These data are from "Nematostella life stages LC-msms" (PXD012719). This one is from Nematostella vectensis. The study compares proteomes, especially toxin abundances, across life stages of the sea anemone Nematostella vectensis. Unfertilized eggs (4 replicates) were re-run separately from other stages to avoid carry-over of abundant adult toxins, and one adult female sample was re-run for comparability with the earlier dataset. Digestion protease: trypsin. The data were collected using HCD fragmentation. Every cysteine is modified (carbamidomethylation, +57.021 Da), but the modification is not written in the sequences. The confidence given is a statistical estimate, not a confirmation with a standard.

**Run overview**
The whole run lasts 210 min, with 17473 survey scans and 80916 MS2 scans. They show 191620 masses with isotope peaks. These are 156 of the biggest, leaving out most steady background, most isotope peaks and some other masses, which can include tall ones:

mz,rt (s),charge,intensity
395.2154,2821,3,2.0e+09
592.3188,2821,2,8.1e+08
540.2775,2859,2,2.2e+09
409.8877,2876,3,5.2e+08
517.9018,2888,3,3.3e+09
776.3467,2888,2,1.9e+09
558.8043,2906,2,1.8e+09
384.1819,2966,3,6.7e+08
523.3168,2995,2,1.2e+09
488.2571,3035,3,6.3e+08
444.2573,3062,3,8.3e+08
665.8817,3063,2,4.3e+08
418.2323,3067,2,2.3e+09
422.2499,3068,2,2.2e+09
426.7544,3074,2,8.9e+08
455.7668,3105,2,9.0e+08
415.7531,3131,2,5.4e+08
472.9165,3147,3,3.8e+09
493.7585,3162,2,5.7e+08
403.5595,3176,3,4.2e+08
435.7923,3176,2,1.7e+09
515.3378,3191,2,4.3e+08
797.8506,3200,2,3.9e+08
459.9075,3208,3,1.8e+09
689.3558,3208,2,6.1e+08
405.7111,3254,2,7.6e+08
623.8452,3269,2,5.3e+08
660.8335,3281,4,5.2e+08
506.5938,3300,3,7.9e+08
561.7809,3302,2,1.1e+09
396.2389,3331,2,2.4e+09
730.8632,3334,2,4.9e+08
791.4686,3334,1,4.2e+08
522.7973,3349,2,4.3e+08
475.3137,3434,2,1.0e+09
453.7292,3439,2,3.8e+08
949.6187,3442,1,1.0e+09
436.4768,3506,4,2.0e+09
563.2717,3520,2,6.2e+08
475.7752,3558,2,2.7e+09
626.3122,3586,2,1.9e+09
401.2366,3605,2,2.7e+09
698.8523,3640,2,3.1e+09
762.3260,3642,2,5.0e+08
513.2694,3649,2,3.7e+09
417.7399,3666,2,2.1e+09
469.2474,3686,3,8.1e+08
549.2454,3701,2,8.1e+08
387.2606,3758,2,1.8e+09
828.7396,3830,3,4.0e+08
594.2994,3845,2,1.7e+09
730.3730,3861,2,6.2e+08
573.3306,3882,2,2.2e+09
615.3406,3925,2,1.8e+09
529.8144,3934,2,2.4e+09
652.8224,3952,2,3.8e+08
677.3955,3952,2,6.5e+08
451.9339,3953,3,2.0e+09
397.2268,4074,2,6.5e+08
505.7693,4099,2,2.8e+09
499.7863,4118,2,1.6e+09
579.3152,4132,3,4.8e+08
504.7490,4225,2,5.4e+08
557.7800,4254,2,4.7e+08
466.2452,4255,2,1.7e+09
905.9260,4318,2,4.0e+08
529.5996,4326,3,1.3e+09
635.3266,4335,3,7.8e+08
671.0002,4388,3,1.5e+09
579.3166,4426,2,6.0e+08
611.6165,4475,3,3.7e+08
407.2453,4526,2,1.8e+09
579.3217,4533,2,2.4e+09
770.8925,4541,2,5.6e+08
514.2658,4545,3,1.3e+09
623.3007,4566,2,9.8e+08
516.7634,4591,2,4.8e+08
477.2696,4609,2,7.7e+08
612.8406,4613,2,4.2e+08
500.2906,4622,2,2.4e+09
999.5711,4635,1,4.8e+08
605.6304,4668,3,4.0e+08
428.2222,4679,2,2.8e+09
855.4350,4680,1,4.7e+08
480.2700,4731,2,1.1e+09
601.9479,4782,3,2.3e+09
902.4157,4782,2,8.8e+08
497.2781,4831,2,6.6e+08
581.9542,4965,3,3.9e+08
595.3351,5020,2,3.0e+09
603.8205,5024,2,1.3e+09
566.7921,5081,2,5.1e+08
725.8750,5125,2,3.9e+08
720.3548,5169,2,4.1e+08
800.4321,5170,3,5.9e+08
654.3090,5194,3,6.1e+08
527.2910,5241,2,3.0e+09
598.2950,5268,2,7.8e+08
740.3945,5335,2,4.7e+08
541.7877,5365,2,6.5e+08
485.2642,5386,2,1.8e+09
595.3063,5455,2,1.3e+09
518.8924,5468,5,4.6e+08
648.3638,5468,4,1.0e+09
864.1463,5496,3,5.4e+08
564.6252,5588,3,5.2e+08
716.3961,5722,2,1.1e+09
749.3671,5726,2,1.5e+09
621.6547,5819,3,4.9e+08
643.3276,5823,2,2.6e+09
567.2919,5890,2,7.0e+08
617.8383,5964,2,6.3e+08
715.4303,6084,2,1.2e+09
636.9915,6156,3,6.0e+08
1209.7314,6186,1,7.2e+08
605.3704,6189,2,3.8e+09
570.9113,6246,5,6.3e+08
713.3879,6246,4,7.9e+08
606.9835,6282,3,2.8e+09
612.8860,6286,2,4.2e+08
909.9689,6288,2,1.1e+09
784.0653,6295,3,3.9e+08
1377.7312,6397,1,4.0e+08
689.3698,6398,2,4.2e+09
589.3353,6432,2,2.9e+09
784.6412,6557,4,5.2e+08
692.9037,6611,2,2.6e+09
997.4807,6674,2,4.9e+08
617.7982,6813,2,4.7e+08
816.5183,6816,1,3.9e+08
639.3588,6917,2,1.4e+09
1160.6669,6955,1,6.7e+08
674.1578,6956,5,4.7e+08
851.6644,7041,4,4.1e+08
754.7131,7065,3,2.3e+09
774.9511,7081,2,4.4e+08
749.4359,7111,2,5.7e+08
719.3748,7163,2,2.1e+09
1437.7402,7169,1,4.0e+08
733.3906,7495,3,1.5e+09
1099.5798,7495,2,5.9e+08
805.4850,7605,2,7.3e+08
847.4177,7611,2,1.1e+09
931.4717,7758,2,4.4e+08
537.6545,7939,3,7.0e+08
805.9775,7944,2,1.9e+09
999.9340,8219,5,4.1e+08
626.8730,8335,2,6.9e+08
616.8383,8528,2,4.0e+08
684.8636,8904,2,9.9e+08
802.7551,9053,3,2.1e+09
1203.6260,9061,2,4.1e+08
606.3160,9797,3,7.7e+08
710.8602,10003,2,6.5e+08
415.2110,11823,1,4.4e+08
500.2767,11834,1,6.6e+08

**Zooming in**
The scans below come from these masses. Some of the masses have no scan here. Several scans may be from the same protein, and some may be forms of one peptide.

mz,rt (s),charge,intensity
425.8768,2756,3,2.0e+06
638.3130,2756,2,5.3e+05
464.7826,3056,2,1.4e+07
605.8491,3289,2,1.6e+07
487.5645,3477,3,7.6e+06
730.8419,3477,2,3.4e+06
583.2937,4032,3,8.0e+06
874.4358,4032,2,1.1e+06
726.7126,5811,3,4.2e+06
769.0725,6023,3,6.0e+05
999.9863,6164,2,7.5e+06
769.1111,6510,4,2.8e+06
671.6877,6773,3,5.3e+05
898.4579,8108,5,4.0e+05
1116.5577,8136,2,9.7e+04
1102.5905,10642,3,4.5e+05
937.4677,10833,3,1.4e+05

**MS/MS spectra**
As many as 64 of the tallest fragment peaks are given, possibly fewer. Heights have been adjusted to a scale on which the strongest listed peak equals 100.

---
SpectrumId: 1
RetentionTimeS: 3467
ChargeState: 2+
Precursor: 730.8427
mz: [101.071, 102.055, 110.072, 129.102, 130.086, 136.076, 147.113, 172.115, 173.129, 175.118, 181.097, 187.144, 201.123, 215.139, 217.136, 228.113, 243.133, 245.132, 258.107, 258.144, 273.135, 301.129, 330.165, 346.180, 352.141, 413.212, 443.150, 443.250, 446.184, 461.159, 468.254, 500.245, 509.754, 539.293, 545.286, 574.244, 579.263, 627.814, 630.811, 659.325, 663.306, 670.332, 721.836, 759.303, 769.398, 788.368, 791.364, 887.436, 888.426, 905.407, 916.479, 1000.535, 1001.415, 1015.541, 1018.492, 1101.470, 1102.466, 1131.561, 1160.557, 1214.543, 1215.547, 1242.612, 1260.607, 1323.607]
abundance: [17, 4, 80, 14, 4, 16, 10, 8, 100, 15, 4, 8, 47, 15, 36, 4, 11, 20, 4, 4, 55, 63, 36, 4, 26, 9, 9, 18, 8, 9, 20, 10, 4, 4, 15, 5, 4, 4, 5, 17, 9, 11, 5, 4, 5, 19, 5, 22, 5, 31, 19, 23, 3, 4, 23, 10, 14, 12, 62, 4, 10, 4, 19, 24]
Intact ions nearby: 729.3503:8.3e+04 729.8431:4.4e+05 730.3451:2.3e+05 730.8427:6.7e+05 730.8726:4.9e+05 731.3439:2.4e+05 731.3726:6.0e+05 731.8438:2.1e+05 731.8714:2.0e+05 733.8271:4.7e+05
Best match: HYCIVENPCLR, confident, 99%
Source protein: Major vault protein (NEMVEDRAFT_v1g190506, A7SJL4)
Marked peaks: 175.118 = y1, 545.286 = y4, 659.325 = y5, 330.165 = y5++, 788.368 = y6, 887.436 = y7, 1000.535 = y8, 1160.557 = y9, 1323.607 = y10, 301.129 = b2, 461.159 = b3, 574.244 = b4, 443.150 = b3-H2O, 273.135 = a2, 721.836 = precursor-H2O++, 102.055 = immonium E, 110.072 = immonium H, 136.076 = immonium Y

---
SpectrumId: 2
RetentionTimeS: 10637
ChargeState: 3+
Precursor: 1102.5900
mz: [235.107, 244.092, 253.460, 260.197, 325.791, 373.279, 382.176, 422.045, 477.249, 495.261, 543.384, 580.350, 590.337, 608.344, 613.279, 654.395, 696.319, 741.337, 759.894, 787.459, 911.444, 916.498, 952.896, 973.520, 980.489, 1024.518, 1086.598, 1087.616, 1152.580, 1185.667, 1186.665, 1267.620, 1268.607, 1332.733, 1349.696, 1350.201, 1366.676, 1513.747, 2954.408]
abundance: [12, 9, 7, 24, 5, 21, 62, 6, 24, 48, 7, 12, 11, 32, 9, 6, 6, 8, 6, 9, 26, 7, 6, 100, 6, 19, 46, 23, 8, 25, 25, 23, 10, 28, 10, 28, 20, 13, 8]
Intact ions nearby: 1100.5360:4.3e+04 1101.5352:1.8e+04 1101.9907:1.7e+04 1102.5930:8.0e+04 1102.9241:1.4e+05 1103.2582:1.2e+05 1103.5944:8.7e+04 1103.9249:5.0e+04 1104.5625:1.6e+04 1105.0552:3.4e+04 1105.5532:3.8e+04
Best match: SFFLLPGESLEQGIIQDVFVLGEDEGLILK, fairly confident, 90%
Source protein: Major vault protein (NEMVEDRAFT_v1g190506, A7SJL4)
Marked peaks: 260.197 = y2, 373.279 = y3, 543.384 = y5, 787.459 = y7, 916.498 = y8, 973.520 = y9, 1086.598 = y10, 1185.667 = y11, 1332.733 = y12, 1349.696 = y25++, 235.107 = b2, 382.176 = b3, 495.261 = b4, 608.344 = b5, 477.249 = b4-H2O, 590.337 = b5-H2O, 580.350 = a5, 244.092 = int QD, 613.279 = int PGESLE, 1186.665 = y11 13C, 1350.201 = y25++ 13C

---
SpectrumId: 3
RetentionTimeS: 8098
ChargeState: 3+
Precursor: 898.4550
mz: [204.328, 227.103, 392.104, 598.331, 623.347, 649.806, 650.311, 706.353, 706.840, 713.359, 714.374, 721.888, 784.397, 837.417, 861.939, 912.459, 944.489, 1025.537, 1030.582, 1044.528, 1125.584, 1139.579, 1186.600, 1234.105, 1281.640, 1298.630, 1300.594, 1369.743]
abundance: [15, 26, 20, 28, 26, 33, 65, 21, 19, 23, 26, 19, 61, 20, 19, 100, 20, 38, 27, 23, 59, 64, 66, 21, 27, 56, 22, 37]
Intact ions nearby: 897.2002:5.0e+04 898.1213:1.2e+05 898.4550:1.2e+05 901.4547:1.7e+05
Best match: LLNNGDRWEAEIAANLQADFLYR via the M+1 peak, fairly confident, 85% or something else, doubtful, 15%
Source protein: 4Fe-4S ferredoxin-type domain-containing protein (NEMVEDRAFT_v1g111058, A7SAJ7)
Marked peaks: 598.331 = y4, 713.359 = y5, 784.397 = y6, 912.459 = y7, 1025.537 = y8, 1139.579 = y9, 1281.640 = y11, 649.806 = b11++, 706.353 = b12++, 650.311 = b11++ 13C

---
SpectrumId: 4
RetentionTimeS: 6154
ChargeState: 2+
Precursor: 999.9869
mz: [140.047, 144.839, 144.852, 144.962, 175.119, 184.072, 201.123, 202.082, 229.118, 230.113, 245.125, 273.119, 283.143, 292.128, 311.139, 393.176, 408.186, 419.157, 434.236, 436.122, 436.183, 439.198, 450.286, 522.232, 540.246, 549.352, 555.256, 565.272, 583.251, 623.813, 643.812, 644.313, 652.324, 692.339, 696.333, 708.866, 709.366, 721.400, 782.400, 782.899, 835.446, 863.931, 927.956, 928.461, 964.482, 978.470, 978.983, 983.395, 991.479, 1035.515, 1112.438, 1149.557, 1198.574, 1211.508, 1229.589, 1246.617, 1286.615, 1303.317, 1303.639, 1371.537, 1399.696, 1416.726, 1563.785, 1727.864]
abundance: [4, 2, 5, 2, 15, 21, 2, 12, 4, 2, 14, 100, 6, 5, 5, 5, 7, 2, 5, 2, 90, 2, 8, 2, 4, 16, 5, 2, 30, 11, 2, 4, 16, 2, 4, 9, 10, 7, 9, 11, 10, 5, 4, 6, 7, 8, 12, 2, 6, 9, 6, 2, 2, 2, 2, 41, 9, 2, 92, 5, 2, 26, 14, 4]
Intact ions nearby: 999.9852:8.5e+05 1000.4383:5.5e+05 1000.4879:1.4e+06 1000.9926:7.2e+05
Best match: no peptide assigned

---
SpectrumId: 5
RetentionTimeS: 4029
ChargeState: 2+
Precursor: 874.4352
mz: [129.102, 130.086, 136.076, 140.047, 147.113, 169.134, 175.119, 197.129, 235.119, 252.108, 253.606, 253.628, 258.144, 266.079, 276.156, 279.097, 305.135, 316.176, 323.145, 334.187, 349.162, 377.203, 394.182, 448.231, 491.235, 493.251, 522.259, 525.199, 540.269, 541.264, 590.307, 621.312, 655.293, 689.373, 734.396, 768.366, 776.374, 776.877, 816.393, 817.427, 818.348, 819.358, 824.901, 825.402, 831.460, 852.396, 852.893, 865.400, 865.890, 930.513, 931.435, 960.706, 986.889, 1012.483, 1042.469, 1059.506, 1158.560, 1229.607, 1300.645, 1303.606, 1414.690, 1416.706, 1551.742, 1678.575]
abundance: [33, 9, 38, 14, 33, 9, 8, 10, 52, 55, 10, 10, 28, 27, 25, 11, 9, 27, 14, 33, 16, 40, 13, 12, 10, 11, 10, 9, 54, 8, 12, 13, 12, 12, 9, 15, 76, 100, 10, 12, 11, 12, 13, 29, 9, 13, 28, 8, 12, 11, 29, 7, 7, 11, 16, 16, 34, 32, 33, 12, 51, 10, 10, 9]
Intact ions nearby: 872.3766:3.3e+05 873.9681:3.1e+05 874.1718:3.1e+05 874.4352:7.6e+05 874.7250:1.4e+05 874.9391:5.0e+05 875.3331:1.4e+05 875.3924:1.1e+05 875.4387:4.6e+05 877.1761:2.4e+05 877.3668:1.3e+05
Best match: VPHNAAVQIYDYTEK, confident, 99%
Source protein: Major vault protein (NEMVEDRAFT_v1g190506, A7SJL4)
Marked peaks: 147.113 = y1, 276.156 = y2, 377.203 = y3, 540.269 = y4, 655.293 = y5, 818.348 = y6, 931.435 = y7, 1059.506 = y8, 1158.560 = y9, 1229.607 = y10, 1300.645 = y11, 1414.690 = y12, 1551.742 = y13, 776.374 = y13++, 824.901 = y14++, 197.129 = b2, 334.187 = b3, 448.231 = b4, 590.307 = b6, 689.373 = b7, 817.427 = b8, 930.513 = b9, 129.102 = y1-H2O, 130.086 = y1-NH3, 258.144 = y2-H2O, 522.259 = y4-H2O, 1042.469 = y8-NH3, 816.393 = y14-NH3++, 316.176 = b3-H2O, 169.134 = a2, 235.119 = int PH, 252.108 = int HN, 279.097 = int YD, 323.145 = int HNA, 349.162 = int PHN, 394.182 = int HNAA, 491.235 = int PHNAA, 136.076 = immonium Y, 776.877 = y13++ 13C

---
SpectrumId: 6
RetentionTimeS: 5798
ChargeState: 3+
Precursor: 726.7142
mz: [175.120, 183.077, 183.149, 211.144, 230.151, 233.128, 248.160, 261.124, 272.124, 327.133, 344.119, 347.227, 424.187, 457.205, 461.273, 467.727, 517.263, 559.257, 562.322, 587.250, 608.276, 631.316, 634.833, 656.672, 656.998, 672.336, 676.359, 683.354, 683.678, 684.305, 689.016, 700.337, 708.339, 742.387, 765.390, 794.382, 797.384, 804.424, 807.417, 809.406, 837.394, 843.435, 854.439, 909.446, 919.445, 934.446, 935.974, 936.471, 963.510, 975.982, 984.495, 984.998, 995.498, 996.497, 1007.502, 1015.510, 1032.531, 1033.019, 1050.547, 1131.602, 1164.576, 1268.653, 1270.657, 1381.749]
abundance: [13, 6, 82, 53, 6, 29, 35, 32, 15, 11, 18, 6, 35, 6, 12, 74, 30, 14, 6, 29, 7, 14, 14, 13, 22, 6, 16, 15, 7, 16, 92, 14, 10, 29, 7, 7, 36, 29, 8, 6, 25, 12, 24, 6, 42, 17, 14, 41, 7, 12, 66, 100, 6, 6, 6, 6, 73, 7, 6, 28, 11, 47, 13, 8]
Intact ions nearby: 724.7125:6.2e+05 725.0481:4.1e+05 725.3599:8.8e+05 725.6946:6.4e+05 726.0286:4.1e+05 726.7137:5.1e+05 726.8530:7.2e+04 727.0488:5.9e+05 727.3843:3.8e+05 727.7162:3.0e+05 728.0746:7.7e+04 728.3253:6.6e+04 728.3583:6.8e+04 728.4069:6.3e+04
Best match: no reliable match

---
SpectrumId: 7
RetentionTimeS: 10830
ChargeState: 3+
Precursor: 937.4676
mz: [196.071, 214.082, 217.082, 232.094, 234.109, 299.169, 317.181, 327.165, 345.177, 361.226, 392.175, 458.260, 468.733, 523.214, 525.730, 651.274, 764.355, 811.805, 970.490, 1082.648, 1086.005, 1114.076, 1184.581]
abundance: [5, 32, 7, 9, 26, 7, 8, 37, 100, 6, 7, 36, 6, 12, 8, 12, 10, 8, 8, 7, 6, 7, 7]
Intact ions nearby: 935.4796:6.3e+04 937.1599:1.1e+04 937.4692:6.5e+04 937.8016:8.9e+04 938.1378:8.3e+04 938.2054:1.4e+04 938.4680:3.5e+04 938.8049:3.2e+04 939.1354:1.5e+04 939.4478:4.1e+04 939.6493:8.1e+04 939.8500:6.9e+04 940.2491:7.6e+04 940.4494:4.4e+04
Best match: [Carbamyl]-STLITDGSTPVNLFSTAQGLIGAMGTSQ, tentative, 40% or something else, tentative, 60%
Source protein: Major vault protein (NEMVEDRAFT_v1g190506, A7SJL4), if the peptide is right
Marked peaks: 234.109 = y2, 392.175 = y4, 523.214 = y5, 651.274 = y7, 764.355 = y8, 232.094 = b2, 345.177 = b3, 458.260 = b4, 217.082 = y2-NH3, 214.082 = b2-H2O, 327.165 = b3-H2O, 317.181 = a3, 299.169 = int QGL

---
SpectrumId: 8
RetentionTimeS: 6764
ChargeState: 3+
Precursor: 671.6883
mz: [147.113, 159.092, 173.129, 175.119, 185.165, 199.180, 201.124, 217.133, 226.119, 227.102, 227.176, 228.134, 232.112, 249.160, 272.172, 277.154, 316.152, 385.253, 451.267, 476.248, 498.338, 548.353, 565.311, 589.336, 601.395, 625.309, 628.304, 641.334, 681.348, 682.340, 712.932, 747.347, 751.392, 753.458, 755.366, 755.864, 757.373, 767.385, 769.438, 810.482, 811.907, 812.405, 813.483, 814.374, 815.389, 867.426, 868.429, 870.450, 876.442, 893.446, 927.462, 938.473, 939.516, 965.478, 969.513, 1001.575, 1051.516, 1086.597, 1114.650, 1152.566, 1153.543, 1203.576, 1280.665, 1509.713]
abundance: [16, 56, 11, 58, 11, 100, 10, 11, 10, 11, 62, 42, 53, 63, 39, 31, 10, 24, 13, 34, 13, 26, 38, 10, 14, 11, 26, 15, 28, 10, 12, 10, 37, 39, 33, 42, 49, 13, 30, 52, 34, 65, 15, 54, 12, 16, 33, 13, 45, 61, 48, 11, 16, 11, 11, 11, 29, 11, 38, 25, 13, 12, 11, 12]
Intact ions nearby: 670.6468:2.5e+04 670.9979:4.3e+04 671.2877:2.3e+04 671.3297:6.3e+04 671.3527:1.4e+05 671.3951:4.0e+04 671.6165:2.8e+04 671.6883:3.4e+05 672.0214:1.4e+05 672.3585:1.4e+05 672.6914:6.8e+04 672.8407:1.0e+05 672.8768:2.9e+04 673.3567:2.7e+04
Best match: RVAGDEWLFEGPGTLIPR, confident, 99%
Source protein: Major vault protein (NEMVEDRAFT_v1g190506, A7SJL4)
Marked peaks: 175.119 = y1, 272.172 = y2, 385.253 = y3, 498.338 = y4, 753.458 = y7, 810.482 = y8, 939.516 = y9, 1086.597 = y10, 628.304 = b6, 814.374 = b7, 927.462 = b8, 1203.576 = b10, 870.450 = y16-H2O++, 228.134 = int VAG, 159.092 = immonium W

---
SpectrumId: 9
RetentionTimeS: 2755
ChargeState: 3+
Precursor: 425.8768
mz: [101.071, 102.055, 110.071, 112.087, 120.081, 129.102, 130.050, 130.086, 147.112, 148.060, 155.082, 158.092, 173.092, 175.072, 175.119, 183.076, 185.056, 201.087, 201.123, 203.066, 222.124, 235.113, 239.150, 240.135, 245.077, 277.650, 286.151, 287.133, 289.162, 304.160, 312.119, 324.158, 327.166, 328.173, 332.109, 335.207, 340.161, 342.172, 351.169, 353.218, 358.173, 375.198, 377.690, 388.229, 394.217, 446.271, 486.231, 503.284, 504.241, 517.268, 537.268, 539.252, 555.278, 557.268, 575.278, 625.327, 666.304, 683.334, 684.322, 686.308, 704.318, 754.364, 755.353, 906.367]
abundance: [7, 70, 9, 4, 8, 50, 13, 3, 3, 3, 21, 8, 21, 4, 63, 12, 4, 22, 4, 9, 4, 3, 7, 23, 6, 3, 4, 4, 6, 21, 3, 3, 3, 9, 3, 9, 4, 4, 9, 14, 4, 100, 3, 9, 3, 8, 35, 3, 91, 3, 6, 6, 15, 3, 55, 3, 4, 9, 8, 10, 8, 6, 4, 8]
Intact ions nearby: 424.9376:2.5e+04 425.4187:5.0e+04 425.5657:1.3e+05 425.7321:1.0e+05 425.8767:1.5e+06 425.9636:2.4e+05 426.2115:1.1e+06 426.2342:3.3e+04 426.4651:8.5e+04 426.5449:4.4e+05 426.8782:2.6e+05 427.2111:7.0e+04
Best match: QKISDEAEAER, confident, 99%
Source protein: Major vault protein (NEMVEDRAFT_v1g190506, A7SJL4)
Marked peaks: 175.119 = y1, 304.160 = y2, 375.198 = y3, 504.241 = y4, 575.278 = y5, 704.318 = y6, 158.092 = y1-NH3, 286.151 = y2-H2O, 287.133 = y2-NH3, 358.173 = y3-NH3, 486.231 = y4-H2O, 557.268 = y5-H2O, 686.308 = y6-H2O, 239.150 = b2-H2O, 240.135 = b2-NH3, 120.081 = b2-H2O++, 353.218 = b3-NH3, 555.278 = b5-NH3, 277.650 = b5-H2O++, 683.334 = b6-H2O, 684.322 = b6-NH3, 342.172 = b6-H2O++, 754.364 = b7-H2O, 755.353 = b7-NH3, 377.690 = b7-H2O++, 101.071 = a1, 173.092 = int EA-CO, 175.072 = int SD-CO, 183.076 = int EA-H2O, 185.056 = int SD-H2O, 201.087 = int EA, 201.123 = int IS, 203.066 = int SD, 245.077 = int DE, 332.109 = int SDE, 102.055 = immonium E, 112.087 = immonium R-NH3

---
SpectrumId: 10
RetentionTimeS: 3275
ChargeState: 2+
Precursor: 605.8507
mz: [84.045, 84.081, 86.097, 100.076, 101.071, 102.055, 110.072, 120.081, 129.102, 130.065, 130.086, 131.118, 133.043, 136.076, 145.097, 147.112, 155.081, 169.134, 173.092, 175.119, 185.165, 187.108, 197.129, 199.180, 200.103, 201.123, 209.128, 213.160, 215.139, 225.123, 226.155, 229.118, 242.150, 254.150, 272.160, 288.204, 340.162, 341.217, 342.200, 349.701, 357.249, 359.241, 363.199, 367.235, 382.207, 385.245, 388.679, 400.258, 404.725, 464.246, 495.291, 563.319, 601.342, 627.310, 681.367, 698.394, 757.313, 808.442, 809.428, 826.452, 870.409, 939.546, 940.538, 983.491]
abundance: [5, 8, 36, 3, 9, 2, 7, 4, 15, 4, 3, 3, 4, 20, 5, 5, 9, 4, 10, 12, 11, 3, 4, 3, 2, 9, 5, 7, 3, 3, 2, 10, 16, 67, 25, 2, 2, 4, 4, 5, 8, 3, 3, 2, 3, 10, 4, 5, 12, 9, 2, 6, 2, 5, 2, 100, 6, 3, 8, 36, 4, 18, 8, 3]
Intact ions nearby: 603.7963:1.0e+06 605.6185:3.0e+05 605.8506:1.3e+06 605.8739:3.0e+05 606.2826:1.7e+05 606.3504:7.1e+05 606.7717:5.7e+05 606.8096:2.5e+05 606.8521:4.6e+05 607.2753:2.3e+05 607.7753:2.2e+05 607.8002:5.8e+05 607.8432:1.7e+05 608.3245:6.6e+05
Best match: ATVIQPNQAIR, confident, 99%
Source protein: Major vault protein (NEMVEDRAFT_v1g190506, A7SJL4)
Marked peaks: 175.119 = y1, 288.204 = y2, 359.241 = y3, 601.342 = y5, 698.394 = y6, 349.701 = y6++, 826.452 = y7, 173.092 = b2, 272.160 = b3, 385.245 = b4, 681.367 = y6-NH3, 809.428 = y7-NH3, 155.081 = b2-H2O, 254.150 = b3-H2O, 367.235 = b4-H2O, 495.291 = b5-H2O, 145.097 = a2, 357.249 = a4, 185.165 = int VI-CO, 200.103 = int QA, 201.123 = int TV, 213.160 = int VI, 242.150 = int IQ, 340.162 = int QPN, 341.217 = int VIQ, 84.045 = immonium Q-NH3, 86.097 = immonium L/I, 101.071 = immonium Q

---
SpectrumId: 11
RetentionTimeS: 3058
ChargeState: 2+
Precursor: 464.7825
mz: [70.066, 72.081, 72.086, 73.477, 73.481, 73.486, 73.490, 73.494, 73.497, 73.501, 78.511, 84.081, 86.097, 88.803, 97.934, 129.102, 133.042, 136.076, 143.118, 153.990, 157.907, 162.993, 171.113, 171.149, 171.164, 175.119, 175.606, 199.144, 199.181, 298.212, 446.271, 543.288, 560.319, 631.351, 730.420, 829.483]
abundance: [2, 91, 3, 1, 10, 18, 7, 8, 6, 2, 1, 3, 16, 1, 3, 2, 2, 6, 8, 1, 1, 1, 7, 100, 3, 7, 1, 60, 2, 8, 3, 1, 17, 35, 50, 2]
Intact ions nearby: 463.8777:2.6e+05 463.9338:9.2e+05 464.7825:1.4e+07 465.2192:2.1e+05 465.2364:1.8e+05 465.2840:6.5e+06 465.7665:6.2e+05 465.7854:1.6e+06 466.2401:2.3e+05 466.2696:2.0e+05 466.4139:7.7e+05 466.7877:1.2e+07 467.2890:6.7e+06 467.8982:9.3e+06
Best match: VVVANSALR, confident, 99%
Source protein: Major vault protein (NEMVEDRAFT_v1g190506, A7SJL4)
Marked peaks: 175.119 = y1, 446.271 = y4, 560.319 = y5, 631.351 = y6, 730.420 = y7, 829.483 = y8, 199.144 = b2, 298.212 = b3, 543.288 = y5-NH3, 171.149 = a2, 143.118 = int VA-CO, 171.113 = int VA, 72.081 = immonium V, 86.097 = immonium L/I

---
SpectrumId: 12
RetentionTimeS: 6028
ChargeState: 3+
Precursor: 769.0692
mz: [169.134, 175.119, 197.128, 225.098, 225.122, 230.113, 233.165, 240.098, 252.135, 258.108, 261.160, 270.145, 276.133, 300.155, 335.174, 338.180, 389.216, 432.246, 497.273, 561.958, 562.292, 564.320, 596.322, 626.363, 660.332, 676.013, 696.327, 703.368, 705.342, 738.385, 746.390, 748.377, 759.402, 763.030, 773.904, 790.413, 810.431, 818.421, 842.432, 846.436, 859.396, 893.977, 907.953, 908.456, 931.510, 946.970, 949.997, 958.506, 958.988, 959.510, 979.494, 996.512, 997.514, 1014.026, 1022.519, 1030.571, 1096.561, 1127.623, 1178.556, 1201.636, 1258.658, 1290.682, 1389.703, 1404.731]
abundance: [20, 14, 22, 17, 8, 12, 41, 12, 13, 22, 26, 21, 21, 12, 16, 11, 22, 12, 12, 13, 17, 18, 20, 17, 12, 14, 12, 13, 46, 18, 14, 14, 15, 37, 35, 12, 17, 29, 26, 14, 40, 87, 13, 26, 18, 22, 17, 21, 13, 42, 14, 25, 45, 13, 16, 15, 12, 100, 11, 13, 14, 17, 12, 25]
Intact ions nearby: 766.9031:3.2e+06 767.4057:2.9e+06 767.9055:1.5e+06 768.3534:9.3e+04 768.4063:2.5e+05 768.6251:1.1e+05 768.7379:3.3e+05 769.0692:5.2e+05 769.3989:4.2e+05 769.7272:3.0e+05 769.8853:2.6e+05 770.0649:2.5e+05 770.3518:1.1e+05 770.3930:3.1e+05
Best match: LFQEPATINYPFEKGPLSPR via the M+1 peak, leaning, 65% or LFQ[Deamidated]EPATINYPFEKGPLSPR, doubtful, 15% or something else, doubtful, 20%
Source protein: 4Fe-4S ferredoxin-type domain-containing protein (NEMVEDRAFT_v1g111058, A7SAJ7), if the peptide is right
Marked peaks under the best match: 175.119 = y1, 626.363 = y6, 1030.571 = y9, 1127.623 = y10, 564.320 = y10++, 1290.682 = y11, 1404.731 = y12, 759.402 = y13++, 893.977 = y16++, 958.506 = y17++, 1022.519 = y18++, 261.160 = b2, 389.216 = b3, 949.997 = y17-NH3++, 1014.026 = y18-NH3++, 996.512 = b9-H2O, 907.953 = b16-H2O++, 908.456 = b16-NH3++, 233.165 = a2, 230.113 = int QE-CO, 240.098 = int QE-H2O, 252.135 = int PAT-H2O, 258.108 = int QE, 270.145 = int PAT, 276.133 = int FQ, 497.273 = int PATIN, 660.332 = int PATINY, 997.514 = b9-H2O 13C

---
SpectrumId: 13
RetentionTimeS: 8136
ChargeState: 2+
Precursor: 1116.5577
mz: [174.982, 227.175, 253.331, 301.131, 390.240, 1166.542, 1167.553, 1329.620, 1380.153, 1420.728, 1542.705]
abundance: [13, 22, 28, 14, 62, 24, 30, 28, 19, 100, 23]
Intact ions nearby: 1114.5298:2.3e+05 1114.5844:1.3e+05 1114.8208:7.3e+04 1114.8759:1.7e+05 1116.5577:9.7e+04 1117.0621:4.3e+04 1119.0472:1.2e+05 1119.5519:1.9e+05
Best match: LIYLWNVYGECENFAVLK via the M+1 peak, tentative, 45% or LIYLWN[Deamidated]VYGECENFAVLK, tentative, 45%
Source protein: U5 small nuclear ribonucleoprotein 40 kDa protein (NEMVEDRAFT_v1g239937, A7RQB4)
Marked peaks under the best match: 1166.542 = y10, 1329.620 = y11, 1542.705 = y13, 227.175 = b2, 390.240 = b3, 301.131 = int WN, 1167.553 = y10 13C

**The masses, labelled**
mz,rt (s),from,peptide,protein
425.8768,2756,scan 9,QKISDEAEAER,Major vault protein (A7SJL4)
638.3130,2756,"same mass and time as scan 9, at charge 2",QKISDEAEAER,Major vault protein (A7SJL4)
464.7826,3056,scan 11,VVVANSALR,Major vault protein (A7SJL4)
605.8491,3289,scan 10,ATVIQPNQAIR,Major vault protein (A7SJL4)
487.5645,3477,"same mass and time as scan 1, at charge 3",HYCIVENPCLR,Major vault protein (A7SJL4)
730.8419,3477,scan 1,HYCIVENPCLR,Major vault protein (A7SJL4)
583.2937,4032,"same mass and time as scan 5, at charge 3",VPHNAAVQIYDYTEK,Major vault protein (A7SJL4)
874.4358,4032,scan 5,VPHNAAVQIYDYTEK,Major vault protein (A7SJL4)
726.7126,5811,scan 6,unlabelled,-
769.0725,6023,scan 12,LFQEPATINYPFEKGPLSPR via the M+1 peak (uncertain),"4Fe-4S ferredoxin-type domain-containing protein (A7SAJ7), if the peptide is right"
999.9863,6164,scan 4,unlabelled,-
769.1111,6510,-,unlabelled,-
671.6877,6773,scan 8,RVAGDEWLFEGPGTLIPR,Major vault protein (A7SJL4)
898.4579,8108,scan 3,LLNNGDRWEAEIAANLQADFLYR via the M+1 peak,4Fe-4S ferredoxin-type domain-containing protein (A7SAJ7)
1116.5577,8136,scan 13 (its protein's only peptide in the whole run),LIYLWNVYGECENFAVLK via the M+1 peak (uncertain),U5 small nuclear ribonucleoprotein 40 kDa protein (A7RQB4) (rests on one peptide)
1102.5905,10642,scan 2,SFFLLPGESLEQGIIQDVFVLGEDEGLILK,Major vault protein (A7SJL4)
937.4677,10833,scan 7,[Carbamyl]-STLITDGSTPVNLFSTAQGLIGAMGTSQ (only a guess),"Major vault protein (A7SJL4), if the peptide is right"

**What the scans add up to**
- Scans 1, 2, 5, 8, 9, 10 and 11: 7 peptides of Major vault protein (NEMVEDRAFT_v1g190506, A7SJL4). These scans cover residues 61-71, 118-126, 141-158, 169-179, 311-340, 467-481 and 685-695 of its 850 residues. Scan 7 may belong here too.